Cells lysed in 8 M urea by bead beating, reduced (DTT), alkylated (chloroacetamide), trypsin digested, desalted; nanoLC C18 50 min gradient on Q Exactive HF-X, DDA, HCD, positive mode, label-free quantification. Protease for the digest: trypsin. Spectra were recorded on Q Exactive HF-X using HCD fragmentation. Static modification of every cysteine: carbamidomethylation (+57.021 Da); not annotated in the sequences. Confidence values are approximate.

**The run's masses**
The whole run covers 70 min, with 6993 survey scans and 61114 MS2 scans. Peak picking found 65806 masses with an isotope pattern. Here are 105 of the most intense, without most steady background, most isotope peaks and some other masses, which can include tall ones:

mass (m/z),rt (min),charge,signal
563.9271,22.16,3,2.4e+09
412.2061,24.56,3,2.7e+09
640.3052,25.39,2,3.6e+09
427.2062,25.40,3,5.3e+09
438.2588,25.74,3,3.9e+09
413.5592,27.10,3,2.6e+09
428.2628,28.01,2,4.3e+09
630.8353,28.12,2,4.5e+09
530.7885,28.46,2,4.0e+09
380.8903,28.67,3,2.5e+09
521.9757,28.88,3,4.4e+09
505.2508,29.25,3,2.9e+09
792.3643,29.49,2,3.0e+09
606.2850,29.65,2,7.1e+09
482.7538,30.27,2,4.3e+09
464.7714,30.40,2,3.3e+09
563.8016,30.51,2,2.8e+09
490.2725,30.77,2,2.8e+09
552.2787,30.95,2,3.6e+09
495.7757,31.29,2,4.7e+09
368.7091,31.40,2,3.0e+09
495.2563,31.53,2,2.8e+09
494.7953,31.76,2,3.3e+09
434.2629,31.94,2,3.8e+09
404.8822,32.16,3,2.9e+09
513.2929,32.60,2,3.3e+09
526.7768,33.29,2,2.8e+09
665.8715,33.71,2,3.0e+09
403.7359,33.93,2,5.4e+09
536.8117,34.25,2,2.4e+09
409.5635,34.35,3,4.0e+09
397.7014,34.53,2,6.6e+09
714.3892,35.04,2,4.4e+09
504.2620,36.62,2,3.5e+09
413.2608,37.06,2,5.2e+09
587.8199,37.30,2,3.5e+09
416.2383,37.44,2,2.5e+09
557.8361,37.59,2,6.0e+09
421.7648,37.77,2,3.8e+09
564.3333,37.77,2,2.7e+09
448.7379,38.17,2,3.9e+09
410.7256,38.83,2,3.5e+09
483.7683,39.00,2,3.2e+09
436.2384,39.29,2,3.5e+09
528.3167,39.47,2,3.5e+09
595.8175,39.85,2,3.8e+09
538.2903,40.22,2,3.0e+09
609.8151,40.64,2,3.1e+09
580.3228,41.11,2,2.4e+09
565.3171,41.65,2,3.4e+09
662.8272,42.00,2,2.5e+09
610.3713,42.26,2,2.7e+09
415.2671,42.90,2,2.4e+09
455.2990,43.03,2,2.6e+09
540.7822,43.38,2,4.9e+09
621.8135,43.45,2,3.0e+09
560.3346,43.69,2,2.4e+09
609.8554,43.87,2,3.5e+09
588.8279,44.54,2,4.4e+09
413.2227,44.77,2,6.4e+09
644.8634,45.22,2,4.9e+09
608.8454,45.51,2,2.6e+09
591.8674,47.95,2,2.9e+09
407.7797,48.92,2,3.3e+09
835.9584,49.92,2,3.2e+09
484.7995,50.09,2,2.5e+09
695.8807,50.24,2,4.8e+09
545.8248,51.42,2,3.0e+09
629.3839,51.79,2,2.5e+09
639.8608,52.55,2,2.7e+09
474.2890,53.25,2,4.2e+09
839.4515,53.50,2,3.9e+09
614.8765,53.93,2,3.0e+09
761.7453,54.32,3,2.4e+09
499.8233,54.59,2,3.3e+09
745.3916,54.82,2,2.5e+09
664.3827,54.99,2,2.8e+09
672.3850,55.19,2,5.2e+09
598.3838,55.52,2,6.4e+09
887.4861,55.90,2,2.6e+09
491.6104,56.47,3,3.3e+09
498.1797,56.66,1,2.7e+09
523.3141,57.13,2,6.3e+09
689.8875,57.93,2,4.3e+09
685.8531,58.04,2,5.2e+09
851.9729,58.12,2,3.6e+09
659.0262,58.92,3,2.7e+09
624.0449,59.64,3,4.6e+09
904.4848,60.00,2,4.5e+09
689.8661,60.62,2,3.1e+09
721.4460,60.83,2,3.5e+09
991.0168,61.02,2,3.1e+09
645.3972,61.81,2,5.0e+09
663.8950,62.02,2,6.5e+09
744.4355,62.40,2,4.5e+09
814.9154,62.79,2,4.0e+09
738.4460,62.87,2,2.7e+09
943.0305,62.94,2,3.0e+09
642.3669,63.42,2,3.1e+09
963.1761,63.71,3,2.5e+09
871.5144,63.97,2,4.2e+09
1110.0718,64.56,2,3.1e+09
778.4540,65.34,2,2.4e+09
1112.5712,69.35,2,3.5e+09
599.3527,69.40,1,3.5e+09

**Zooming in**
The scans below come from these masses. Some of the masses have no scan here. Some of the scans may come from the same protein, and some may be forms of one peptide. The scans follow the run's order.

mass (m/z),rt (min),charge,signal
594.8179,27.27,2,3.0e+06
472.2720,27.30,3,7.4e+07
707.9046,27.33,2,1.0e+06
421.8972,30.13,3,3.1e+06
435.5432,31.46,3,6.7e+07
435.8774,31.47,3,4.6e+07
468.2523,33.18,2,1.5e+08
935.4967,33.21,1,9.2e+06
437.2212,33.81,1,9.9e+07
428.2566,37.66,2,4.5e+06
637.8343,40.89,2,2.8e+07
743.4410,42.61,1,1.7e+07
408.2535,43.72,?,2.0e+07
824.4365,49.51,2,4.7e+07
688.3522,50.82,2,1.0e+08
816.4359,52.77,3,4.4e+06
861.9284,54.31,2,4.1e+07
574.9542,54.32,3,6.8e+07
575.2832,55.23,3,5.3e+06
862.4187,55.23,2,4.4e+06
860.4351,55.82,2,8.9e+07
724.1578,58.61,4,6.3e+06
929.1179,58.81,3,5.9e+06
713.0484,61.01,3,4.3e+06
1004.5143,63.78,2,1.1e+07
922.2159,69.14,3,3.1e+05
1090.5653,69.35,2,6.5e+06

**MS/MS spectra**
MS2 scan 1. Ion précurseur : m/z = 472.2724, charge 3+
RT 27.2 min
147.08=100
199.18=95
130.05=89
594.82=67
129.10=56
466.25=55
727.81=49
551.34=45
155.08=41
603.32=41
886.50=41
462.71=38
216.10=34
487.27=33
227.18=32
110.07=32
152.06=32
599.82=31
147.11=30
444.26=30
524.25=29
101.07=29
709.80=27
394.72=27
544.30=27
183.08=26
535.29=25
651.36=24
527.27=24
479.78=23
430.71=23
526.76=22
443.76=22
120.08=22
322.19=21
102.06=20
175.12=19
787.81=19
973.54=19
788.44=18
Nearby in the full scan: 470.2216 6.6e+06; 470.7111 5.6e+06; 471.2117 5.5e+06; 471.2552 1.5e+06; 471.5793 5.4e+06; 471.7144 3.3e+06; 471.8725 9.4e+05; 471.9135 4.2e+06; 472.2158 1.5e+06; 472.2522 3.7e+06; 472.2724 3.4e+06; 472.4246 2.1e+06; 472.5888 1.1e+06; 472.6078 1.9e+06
Assignment: ILTNSPTHPHGIK
Confidence: 0.99
From: YwbE family protein (CKN69_01170, A0A4R9CMN8)
Assignments:
ion	m/z
y1	147.11
y5	551.34
y8	886.50
y8^2	443.76
y9	973.54
y9^2	487.27
y10^2	544.30
y11^2	594.82
y12^2	651.36
b2	227.18
y1-H2O	129.10
y10-H2O^2	535.29
a2	199.18
Imm-H	110.07

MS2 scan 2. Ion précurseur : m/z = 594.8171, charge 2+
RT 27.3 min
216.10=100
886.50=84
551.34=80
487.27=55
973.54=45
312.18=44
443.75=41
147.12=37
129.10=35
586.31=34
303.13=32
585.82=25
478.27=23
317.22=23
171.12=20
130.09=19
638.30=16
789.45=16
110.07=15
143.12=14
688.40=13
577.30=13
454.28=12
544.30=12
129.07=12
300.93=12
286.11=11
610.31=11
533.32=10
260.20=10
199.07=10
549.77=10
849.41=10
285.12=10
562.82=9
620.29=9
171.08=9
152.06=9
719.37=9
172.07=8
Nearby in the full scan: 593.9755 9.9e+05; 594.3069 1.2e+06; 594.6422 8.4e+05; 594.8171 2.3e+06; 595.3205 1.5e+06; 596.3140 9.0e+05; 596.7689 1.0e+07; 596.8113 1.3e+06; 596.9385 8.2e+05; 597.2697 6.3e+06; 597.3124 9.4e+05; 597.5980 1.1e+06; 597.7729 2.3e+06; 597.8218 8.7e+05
Against scan 1, the neutral mass is about 226.18 Da lighter. The two peak together, so the shorter may have broken off the longer in the ion source. Shared peaks include scan 1's y1, y5, y8, y8^2, y9, y9^2 and y10^2.
Assignment: TNSPTHPHGIK
Confidence: 0.99
From: YwbE family protein (CKN69_01170, A0A4R9CMN8)
Assignments:
ion	m/z
y1	147.12
y2	260.20
y3	317.22
y4	454.28
y5	551.34
y6	688.40
y7	789.45
y8	886.50
y8^2	443.75
y9	973.54
y9^2	487.27
y10^2	544.30
b2	216.10
b3	303.13
b6	638.30
y1-H2O	129.10
y1-NH3	130.09
y9-H2O^2	478.27
b2-NH3	199.07
b3-H2O	285.12
b3-NH3	286.11
b6-H2O	620.29
a6	610.31
parent-H2O^2	585.82
parent-NH3^2	586.31
GI-CO internal	143.12
GI internal	171.12
Imm-H	110.07

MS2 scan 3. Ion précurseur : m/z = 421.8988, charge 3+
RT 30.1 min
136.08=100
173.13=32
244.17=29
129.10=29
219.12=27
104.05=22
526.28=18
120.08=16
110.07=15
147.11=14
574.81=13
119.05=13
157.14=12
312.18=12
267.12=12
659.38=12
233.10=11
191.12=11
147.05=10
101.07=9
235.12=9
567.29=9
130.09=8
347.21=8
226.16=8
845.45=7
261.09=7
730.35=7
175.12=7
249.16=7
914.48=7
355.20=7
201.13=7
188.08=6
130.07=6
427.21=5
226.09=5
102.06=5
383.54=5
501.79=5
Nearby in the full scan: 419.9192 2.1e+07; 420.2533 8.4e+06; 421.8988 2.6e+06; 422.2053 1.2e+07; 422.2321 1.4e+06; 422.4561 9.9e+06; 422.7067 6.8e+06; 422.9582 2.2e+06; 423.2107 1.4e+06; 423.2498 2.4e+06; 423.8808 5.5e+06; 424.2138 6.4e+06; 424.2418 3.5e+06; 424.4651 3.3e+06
Assignment: TVAFGEPSKEAK
Confidence: 0.90
From: Peptidase M24 family protein (CKN69_12805, A0A2R8A2B5)
Assignments:
ion	m/z
y1	147.11
y6	659.38
y8	845.45
b2	201.13
y1-NH3	130.09
a2	173.13
a3	244.17
Imm-F	120.08

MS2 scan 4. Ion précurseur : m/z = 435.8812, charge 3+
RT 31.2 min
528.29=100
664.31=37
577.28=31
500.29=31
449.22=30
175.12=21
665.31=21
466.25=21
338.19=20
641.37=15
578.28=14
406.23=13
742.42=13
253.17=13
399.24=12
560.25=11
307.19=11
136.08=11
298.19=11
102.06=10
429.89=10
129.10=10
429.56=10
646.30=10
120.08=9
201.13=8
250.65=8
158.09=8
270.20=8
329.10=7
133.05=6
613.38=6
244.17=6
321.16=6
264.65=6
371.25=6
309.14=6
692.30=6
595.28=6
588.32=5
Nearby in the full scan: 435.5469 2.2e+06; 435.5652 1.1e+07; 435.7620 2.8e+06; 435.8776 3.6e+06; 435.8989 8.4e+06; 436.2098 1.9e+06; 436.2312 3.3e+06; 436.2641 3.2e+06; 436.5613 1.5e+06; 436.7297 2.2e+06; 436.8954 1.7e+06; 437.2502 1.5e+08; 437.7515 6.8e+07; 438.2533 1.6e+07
Assignment: unidentified

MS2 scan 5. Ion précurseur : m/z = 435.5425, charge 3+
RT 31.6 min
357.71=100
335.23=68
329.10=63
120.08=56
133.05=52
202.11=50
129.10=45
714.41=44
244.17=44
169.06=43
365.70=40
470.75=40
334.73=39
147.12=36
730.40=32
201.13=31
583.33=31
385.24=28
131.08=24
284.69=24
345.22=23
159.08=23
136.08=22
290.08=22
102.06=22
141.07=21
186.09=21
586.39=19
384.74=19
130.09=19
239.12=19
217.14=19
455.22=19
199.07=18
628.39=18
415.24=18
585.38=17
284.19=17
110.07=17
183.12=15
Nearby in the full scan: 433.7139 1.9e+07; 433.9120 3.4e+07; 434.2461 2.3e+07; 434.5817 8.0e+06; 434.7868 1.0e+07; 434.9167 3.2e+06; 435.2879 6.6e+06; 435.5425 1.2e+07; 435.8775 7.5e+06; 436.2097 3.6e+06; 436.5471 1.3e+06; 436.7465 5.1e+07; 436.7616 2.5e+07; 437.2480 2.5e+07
Assignment: EGCEVFTHTPK
Confidence: 0.99
From: Peptidase M24 family protein (CKN69_12805, A0A2R8A2B5)
Assignments:
ion	m/z
y1	147.12
y2	244.17
y3	345.22
y5	583.33
y6	730.40
y6^2	365.70
y7^2	415.24
y1-H2O	129.10
y1-NH3	130.09
y8-H2O^2	470.75
b2-H2O	169.06
b3-H2O	329.10
a1	102.06
a2	159.08
Imm-H	110.07
Imm-F	120.08
Imm-C(cam)	133.05

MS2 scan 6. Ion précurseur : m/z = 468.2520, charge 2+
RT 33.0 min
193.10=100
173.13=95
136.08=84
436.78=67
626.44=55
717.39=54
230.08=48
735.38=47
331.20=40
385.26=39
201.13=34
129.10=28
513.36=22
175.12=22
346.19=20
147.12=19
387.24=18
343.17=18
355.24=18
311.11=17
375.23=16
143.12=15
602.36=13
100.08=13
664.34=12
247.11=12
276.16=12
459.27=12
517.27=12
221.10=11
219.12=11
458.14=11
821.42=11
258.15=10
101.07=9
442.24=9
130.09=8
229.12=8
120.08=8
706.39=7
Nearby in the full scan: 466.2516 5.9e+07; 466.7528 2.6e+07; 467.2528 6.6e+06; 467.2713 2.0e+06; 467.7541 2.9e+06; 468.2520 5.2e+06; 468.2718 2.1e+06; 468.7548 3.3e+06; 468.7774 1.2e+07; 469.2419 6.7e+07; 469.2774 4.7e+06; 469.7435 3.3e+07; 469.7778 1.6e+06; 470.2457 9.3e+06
Compared with scan 3, this peptide measures about 328.19 Da lighter. Shared peaks include scan 3's b2 and y1. Shifted by that mass: that scan's y6 to 331.20 (y3 here), y8 to 517.27 (y5 here).
Assignment: TVAFGEPSK
Confidence: 0.99
From: Peptidase M24 family protein (CKN69_12805, A0A2R8A2B5)
Assignments:
ion	m/z
y1	147.12
y3	331.20
y5	517.27
y6	664.34
y7	735.38
b2	201.13
y1-H2O	129.10
y1-NH3	130.09
y4-H2O	442.24
a2	173.13
Imm-F	120.08

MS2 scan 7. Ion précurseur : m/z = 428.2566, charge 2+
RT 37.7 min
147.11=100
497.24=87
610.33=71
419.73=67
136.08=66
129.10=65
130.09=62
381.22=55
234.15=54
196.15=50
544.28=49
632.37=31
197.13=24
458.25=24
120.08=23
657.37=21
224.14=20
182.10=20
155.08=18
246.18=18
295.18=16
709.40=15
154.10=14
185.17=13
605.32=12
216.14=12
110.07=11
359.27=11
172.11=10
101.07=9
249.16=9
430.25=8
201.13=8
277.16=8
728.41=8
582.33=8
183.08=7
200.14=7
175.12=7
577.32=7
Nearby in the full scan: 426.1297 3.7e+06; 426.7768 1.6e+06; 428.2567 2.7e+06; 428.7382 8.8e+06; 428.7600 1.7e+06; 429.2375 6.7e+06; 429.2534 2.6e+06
Assignment: no confident match

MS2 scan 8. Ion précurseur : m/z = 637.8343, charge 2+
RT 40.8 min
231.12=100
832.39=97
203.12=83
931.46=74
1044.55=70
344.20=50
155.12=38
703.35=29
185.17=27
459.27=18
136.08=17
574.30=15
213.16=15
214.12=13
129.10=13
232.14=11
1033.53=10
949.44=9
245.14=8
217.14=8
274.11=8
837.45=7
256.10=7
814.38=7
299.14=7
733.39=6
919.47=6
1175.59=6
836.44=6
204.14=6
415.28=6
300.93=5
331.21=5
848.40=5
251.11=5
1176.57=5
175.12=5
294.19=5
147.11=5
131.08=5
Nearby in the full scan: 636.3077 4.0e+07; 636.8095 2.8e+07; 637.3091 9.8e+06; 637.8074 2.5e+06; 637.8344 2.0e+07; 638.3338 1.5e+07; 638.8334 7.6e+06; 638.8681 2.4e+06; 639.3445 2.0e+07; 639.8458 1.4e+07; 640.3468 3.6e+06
Assignment: VMLVEEDQVGR
Confidence: 0.99
From: YwbE family protein (CKN69_01170, A0A4R9CMN8)
Assignments:
ion	m/z
y1	175.12
y2	232.14
y3	331.21
y4	459.27
y5	574.30
y6	703.35
y7	832.39
y8	931.46
y9	1044.55
y10	1175.59
b2	231.12
b3	344.20
y7-H2O	814.38
a2	203.12
LV-CO internal	185.17
LV internal	213.16
ML-CO internal	217.14
ML internal	245.14

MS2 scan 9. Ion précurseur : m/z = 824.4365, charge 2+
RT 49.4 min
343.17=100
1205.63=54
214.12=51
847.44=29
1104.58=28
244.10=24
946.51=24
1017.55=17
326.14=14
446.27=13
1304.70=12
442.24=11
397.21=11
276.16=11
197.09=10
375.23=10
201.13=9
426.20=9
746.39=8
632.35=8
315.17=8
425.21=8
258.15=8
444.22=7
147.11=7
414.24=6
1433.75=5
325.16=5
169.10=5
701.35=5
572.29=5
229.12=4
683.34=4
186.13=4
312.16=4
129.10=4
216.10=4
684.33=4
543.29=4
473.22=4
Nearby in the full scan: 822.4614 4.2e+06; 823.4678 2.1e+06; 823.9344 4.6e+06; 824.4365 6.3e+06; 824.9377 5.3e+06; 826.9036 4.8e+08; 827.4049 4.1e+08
Assignment: VNEVTSAVTNWAVEK at M+1
Confidence: 0.99
From: Peptidase M24 family protein (CKN69_12805, A0A2R8A2B5)
Assignments:
ion	m/z
y1	147.11
y2	276.16
y3	375.23
y4	446.27
y5	632.35
y6	746.39
y7	847.44
y8	946.51
y9	1017.55
y10	1104.58
y11	1205.63
y12	1304.70
y13	1433.75
b2	214.12
b3	343.17
b4	442.24
b5	543.29
b7	701.35
y1-H2O	129.10
y2-H2O	258.15
b2-NH3	197.09
b3-H2O	325.16
b3-NH3	326.14
b4-NH3	425.21
b7-H2O	683.34
b7-NH3	684.33
a2	186.13
a3	315.17
a4	414.24
VT internal	201.13
TN internal	216.10
EV internal	229.12
NE internal	244.10
NEVT internal	444.22
TNWA internal	473.22

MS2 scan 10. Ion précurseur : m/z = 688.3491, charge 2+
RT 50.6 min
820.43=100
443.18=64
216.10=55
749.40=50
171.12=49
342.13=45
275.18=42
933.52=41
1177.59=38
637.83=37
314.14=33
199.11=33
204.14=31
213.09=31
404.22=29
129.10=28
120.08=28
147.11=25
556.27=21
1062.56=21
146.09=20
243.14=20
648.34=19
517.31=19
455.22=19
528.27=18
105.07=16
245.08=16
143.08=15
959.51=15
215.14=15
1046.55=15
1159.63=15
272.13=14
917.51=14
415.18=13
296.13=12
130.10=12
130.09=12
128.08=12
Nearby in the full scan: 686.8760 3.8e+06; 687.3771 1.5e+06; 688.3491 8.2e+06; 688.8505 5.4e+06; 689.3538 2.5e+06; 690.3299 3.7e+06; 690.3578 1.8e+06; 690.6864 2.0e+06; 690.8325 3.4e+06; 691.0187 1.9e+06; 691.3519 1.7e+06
Assignment: TPDEIATMIEAGK
Confidence: 0.99
From: Peptidase M24 family protein (CKN69_12805, A0A2R8A2B5)
Assignments:
ion	m/z
y1	147.11
y2	204.14
y3	275.18
y4	404.22
y5	517.31
y6	648.34
y7	749.40
y8	820.43
y9	933.52
y10	1062.56
y11	1177.59
y12^2	637.83
b2	199.11
b3	314.14
b4	443.18
b5	556.27
y1-H2O	129.10
y1-NH3	130.09
b3-H2O	296.13
a2	171.12
a4	415.18
a5	528.27
PD internal	213.09
EI-CO internal	215.14
EI internal	243.14
DE internal	245.08
PDE internal	342.13
PDEI internal	455.22

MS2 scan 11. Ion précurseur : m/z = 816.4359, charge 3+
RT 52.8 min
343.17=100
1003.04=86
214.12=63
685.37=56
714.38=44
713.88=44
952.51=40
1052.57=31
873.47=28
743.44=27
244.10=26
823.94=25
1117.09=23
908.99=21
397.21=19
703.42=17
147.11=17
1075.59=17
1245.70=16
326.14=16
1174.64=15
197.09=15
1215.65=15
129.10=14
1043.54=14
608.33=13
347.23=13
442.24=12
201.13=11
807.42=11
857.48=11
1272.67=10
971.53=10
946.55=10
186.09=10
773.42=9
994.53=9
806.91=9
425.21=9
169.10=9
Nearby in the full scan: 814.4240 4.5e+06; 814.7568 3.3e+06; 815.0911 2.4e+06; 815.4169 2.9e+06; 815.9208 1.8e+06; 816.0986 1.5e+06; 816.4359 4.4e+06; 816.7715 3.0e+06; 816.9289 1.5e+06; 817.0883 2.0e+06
Assignment: VNEVTSAVTNWAVEKDSLTLNR at M+1
Confidence: 0.99
From: Peptidase M24 family protein (CKN69_12805, A0A2R8A2B5)
Assignments:
ion	m/z
y6	703.42
y8	946.55
y9	1075.59
y11	1245.70
y13^2	773.42
y14^2	823.94
y15^2	873.47
y16^2	908.99
y17^2	952.51
y18^2	1003.04
y19^2	1052.57
y20^2	1117.09
b2	214.12
b3	343.17
b4	442.24
y18-NH3^2	994.53
b2-NH3	197.09
b3-NH3	326.14
b4-NH3	425.21
VT internal	201.13
NE internal	244.10

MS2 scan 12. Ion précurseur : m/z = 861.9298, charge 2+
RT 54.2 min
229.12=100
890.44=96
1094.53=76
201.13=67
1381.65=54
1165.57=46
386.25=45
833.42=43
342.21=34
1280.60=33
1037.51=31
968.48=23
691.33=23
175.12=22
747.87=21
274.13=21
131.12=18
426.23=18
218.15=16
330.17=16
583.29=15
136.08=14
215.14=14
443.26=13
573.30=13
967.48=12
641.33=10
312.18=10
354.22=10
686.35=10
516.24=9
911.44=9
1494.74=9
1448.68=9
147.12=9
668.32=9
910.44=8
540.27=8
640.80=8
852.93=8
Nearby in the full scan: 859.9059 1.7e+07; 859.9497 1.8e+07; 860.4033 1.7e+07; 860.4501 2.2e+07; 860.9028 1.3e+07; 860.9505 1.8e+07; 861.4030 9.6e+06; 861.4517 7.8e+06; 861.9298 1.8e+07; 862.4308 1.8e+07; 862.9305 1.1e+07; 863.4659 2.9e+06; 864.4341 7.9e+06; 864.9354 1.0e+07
Assignment: DIITDAGFGPYFNHR
Confidence: 0.99
From: Peptidase M24 family protein (CKN69_12805, A0A2R8A2B5)
Assignments:
ion	m/z
y1	175.12
y2	312.18
y3	426.23
y4	573.30
y8	1037.51
y9	1094.53
y10	1165.57
y10^2	583.29
y11	1280.60
y11^2	640.80
y12	1381.65
y12^2	691.33
y13	1494.74
y13^2	747.87
b2	229.12
b3	342.21
b4	443.26
b7	686.35
b8	833.42
b9	890.44
b5-H2O	540.27
a2	201.13
parent-H2O^2	852.93
IT internal	215.14
ITD internal	330.17
Imm-Y	136.08

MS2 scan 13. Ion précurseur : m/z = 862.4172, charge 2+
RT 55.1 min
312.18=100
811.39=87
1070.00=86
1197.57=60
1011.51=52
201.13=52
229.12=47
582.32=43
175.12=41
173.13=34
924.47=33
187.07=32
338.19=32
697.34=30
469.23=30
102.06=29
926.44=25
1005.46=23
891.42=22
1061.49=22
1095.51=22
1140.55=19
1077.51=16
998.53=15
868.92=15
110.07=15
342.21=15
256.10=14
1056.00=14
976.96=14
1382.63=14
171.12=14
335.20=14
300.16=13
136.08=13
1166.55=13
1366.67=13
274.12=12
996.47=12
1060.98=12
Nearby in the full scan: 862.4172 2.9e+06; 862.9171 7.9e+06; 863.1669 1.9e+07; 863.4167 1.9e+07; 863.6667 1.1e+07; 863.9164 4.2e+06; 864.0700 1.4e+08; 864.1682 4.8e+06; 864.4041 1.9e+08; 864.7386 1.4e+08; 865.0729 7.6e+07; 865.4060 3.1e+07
Compared with scan 12, the neutral mass is about 0.97 Da heavier. Shared peaks include scan 12's b2, b3, y1 and y2. Moved by the same mass: scan 12's y9 to 1095.51, y10 to 1166.55, y12 to 1382.63.
Assignment: DIITDAGFGPYFN[+0.9840]HR
Confidence: 0.95
From: Peptidase M24 family protein (CKN69_12805, A0A2R8A2B5)
Assignments:
ion	m/z
y1	175.12
y2	312.18
y7	891.42
y9	1095.51
y10	1166.55
y12	1382.63
b2	229.12
b3	342.21
a2	201.13
Imm-H	110.07
Imm-Y	136.08

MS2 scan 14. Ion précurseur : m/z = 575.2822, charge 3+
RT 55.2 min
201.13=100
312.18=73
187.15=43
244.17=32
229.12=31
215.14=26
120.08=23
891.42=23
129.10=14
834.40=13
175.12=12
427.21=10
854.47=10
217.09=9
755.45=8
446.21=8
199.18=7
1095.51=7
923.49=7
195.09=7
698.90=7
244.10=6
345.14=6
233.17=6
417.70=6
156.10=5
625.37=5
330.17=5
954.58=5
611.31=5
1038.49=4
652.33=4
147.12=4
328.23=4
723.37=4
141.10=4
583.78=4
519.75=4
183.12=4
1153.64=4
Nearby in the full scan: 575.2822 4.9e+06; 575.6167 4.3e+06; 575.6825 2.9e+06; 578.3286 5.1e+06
Same neutral mass as scan 13, in a different charge state and at about the same time. The peaks in common include that scan's b2, y1, y2, y7 and y9.
Assignment: DIITDAGFGPYFN[+0.9840]HR
Confidence: 0.99
From: Peptidase M24 family protein (CKN69_12805, A0A2R8A2B5)
Assignments:
ion	m/z
y1	175.12
y2	312.18
y3	427.21
y6	834.40
y6^2	417.70
y7	891.42
y7^2	446.21
y8	1038.49
y8^2	519.75
y9	1095.51
y10^2	583.78
b2	229.12
b6-H2O	611.31
a2	201.13
IT-CO internal	187.15
IT internal	215.14
TD internal	217.09
DAG internal	244.10
IIT internal	328.23
ITD internal	330.17
TDAG internal	345.14
Imm-F	120.08

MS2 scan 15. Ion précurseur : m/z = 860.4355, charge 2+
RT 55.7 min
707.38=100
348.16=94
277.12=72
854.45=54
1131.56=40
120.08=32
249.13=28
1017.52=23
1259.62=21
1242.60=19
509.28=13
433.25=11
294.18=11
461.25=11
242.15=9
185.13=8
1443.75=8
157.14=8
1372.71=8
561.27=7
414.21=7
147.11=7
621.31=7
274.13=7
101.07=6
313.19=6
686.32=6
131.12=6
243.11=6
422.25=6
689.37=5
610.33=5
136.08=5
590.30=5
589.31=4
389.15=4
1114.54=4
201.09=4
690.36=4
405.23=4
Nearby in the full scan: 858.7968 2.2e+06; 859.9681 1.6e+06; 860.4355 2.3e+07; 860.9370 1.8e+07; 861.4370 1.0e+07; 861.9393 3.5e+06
Assignment: FEALQNYFPTSQFK
Confidence: 0.99
From: Peptidase M24 family protein (CKN69_12805, A0A2R8A2B5)
Assignments:
ion	m/z
y1	147.11
y2	294.18
y3	422.25
y4	509.28
y5	610.33
y6	707.38
y7	854.45
y8	1017.52
y9	1131.56
y10	1259.62
y11	1372.71
y12	1443.75
b2	277.12
b3	348.16
b4	461.25
b5	589.31
y6-H2O	689.37
y6-NH3	690.36
y9-NH3	1114.54
y10-NH3	1242.60
y10-H2O^2	621.31
b6-NH3	686.32
a2	249.13
a4	433.25
AL-CO internal	157.14
AL internal	185.13
EA internal	201.09
LQ internal	242.15
QN internal	243.11
ALQ internal	313.19
PTSQ internal	414.21
PTSQF internal	561.27
Imm-Q	101.07
Imm-F	120.08
Imm-Y	136.08

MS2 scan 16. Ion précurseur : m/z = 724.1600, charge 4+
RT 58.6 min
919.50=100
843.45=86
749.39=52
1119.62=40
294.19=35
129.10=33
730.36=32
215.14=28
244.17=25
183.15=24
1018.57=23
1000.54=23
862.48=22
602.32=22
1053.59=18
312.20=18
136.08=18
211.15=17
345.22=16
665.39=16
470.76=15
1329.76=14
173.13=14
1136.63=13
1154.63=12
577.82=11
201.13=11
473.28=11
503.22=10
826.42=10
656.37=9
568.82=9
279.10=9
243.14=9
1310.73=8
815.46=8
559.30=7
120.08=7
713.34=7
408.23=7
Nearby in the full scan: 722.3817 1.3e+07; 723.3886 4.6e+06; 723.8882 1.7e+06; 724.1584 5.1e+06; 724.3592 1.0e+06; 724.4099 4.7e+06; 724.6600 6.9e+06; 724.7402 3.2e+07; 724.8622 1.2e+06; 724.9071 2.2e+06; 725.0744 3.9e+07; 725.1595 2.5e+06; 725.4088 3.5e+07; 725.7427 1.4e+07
Assignment: no peptide assigned

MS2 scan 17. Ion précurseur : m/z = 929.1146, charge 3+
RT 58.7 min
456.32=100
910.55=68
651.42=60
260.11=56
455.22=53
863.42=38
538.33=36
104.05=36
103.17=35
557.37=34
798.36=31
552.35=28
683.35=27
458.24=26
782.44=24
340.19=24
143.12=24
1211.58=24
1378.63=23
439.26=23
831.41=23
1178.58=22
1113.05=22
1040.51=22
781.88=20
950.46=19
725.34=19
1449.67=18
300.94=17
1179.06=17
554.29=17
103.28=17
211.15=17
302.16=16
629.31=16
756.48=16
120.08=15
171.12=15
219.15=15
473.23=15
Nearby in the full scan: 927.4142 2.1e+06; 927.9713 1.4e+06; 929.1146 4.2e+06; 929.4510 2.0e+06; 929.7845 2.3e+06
Assignment: GIMQMSFDTIVLAGDNAASPHGNPGER
Confidence: 0.90
From: Peptidase M24 family protein (CKN69_12805, A0A2R8A2B5)
Assignments:
ion	m/z
y4	458.24
y6	629.31
y8	863.42
y9	950.46
y14	1378.63
y15	1449.67
y15^2	725.34
y16^2	781.88
y17^2	831.41
y22^2	1113.05
y23^2	1178.58
b2	171.12
b3	302.16
a2	143.12
Imm-M	104.05
Imm-F	120.08

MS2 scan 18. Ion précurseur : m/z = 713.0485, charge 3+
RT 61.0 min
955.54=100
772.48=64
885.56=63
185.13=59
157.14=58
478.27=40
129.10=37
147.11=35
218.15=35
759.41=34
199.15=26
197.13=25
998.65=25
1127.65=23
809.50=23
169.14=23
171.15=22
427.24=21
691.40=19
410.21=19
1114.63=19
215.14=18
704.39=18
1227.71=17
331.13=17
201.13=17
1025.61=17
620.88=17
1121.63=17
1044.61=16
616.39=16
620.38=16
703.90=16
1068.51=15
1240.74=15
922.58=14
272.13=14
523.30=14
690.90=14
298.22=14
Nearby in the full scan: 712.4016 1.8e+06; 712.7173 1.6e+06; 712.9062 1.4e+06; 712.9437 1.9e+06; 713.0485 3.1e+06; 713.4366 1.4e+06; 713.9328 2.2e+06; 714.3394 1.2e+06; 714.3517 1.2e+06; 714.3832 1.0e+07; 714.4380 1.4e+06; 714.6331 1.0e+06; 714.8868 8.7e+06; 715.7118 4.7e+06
Assignment: EGIMEQEVVAEIEYQLKK at M+1
Confidence: 0.50
From: Peptidase M24 family protein (CKN69_12805, A0A2R8A2B5), if the peptide is right
Assignments:
ion	m/z
y1	147.11
y9	1121.63
b10-H2O	1068.51

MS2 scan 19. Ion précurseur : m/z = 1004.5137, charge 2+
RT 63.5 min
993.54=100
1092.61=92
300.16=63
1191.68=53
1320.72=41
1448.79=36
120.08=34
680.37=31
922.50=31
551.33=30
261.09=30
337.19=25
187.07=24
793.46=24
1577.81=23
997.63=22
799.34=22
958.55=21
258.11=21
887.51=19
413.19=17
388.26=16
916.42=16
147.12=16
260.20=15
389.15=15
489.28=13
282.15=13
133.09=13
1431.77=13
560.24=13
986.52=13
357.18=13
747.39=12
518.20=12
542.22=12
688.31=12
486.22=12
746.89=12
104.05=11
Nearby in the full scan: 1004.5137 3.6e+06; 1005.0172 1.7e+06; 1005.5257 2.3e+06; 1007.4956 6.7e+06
Assignment: EGIMEQEVVAEIEYQLK
Confidence: 0.99
From: Peptidase M24 family protein (CKN69_12805, A0A2R8A2B5)
Assignments:
ion	m/z
y1	147.12
y2	260.20
y3	388.26
y4	551.33
y5	680.37
y6	793.46
y7	922.50
y8	993.54
y9	1092.61
y10	1191.68
y11	1320.72
y12	1448.79
b2	187.07
b3	300.16
b5	560.24
b6	688.31
b8	916.42
y12-NH3	1431.77
b3-H2O	282.15
b4-H2O	413.19
b7-H2O	799.34
EQ internal	258.11
ME internal	261.09
QEV internal	357.18
MEQ internal	389.15
EQEV internal	486.22
MEQE internal	518.20
Imm-M	104.05

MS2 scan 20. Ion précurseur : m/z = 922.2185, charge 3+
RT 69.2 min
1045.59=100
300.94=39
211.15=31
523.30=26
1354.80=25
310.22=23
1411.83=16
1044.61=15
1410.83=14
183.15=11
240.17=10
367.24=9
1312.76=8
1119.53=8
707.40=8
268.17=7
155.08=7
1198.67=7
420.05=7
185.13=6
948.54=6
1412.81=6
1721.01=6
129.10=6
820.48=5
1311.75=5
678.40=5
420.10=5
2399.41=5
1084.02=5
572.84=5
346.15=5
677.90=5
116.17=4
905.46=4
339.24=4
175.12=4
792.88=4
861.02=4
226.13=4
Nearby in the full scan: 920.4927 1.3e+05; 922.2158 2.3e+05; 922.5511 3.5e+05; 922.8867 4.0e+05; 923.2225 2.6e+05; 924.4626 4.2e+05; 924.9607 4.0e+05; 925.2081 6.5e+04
Assignment: KMPVTIFNIPGIVPLVPGALAYQAVR
Confidence: 0.90
From: Threonine/Serine exporter ThrE domain-containing protein (CKN69_04915, A0A7Z8CZG1)
Assignments:
ion	m/z
y1	175.12
y6	707.40
y7	820.48
y9	948.54
y10	1045.59
y10^2	523.30
y11^2	572.84
y13	1354.80
y13^2	677.90
y17	1721.01
y17^2	861.02
b9	1044.61
b11	1198.67
b12	1311.75
b13	1410.83
PG internal	155.08
IP-CO internal	183.15
AL internal	185.13
IP internal	211.15
IPG internal	268.17
IVP internal	310.22
y13^2 iso1	678.40
b12 iso1	1312.76
b13 iso1	1411.83

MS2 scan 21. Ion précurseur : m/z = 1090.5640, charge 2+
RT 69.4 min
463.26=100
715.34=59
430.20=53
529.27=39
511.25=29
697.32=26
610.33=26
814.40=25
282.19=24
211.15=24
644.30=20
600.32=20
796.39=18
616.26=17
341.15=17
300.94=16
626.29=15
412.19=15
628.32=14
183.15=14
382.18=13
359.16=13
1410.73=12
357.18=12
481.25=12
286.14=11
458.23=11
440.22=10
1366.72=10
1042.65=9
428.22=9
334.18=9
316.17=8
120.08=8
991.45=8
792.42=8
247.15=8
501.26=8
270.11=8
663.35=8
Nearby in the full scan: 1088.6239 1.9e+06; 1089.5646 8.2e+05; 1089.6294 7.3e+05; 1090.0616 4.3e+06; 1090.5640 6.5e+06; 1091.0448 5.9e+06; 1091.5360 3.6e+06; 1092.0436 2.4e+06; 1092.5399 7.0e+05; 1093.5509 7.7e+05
Assignment: unknown

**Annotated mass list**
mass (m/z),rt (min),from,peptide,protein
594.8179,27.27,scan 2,TNSPTHPHGIK,YwbE family protein (A0A4R9CMN8)
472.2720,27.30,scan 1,ILTNSPTHPHGIK,YwbE family protein (A0A4R9CMN8)
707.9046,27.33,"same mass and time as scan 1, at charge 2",ILTNSPTHPHGIK,YwbE family protein (A0A4R9CMN8)
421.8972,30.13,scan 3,TVAFGEPSKEAK,Peptidase M24 family protein (A0A2R8A2B5)
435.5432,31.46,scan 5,EGCEVFTHTPK,Peptidase M24 family protein (A0A2R8A2B5)
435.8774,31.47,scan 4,no label,-
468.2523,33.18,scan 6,TVAFGEPSK,Peptidase M24 family protein (A0A2R8A2B5)
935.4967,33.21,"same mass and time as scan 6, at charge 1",TVAFGEPSK,Peptidase M24 family protein (A0A2R8A2B5)
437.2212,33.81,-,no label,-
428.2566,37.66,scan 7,no label,-
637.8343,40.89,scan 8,VMLVEEDQVGR,YwbE family protein (A0A4R9CMN8)
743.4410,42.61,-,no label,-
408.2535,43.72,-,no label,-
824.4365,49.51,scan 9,VNEVTSAVTNWAVEK at M+1,Peptidase M24 family protein (A0A2R8A2B5)
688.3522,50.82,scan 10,TPDEIATMIEAGK,Peptidase M24 family protein (A0A2R8A2B5)
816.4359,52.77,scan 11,VNEVTSAVTNWAVEKDSLTLNR at M+1,Peptidase M24 family protein (A0A2R8A2B5)
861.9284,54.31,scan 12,DIITDAGFGPYFNHR,Peptidase M24 family protein (A0A2R8A2B5)
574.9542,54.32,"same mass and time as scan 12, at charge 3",DIITDAGFGPYFNHR,Peptidase M24 family protein (A0A2R8A2B5)
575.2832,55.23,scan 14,DIITDAGFGPYFN[+0.9840]HR,Peptidase M24 family protein (A0A2R8A2B5)
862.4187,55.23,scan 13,DIITDAGFGPYFN[+0.9840]HR,Peptidase M24 family protein (A0A2R8A2B5)
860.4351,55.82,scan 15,FEALQNYFPTSQFK,Peptidase M24 family protein (A0A2R8A2B5)
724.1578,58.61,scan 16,no label,-
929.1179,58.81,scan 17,GIMQMSFDTIVLAGDNAASPHGNPGER,Peptidase M24 family protein (A0A2R8A2B5)
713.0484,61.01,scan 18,EGIMEQEVVAEIEYQLKK at M+1 (only a guess),"Peptidase M24 family protein (A0A2R8A2B5), if the peptide is right"
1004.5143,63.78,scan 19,EGIMEQEVVAEIEYQLK,Peptidase M24 family protein (A0A2R8A2B5)
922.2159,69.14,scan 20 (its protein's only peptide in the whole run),KMPVTIFNIPGIVPLVPGALAYQAVR,Threonine/Serine exporter ThrE domain-containing protein (A0A7Z8CZG1) (rests on one peptide)
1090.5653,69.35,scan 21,no label,-

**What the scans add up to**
- Scans 1, 2 and 8: 3 peptides of YwbE family protein (CKN69_01170, A0A4R9CMN8). These scans cover residues 36-59 of its 66 residues.
- Scans 3, 5, 6, 9, 10, 11, 12, 13, 14, 15, 17 and 19: 10 peptides of Peptidase M24 family protein (CKN69_12805, A0A2R8A2B5). These scans cover residues 91-126, 141-153, 168-184, 187-213, 239-250, 282-296 and 350-360 of its 365 residues. Scan 18 may belong here too.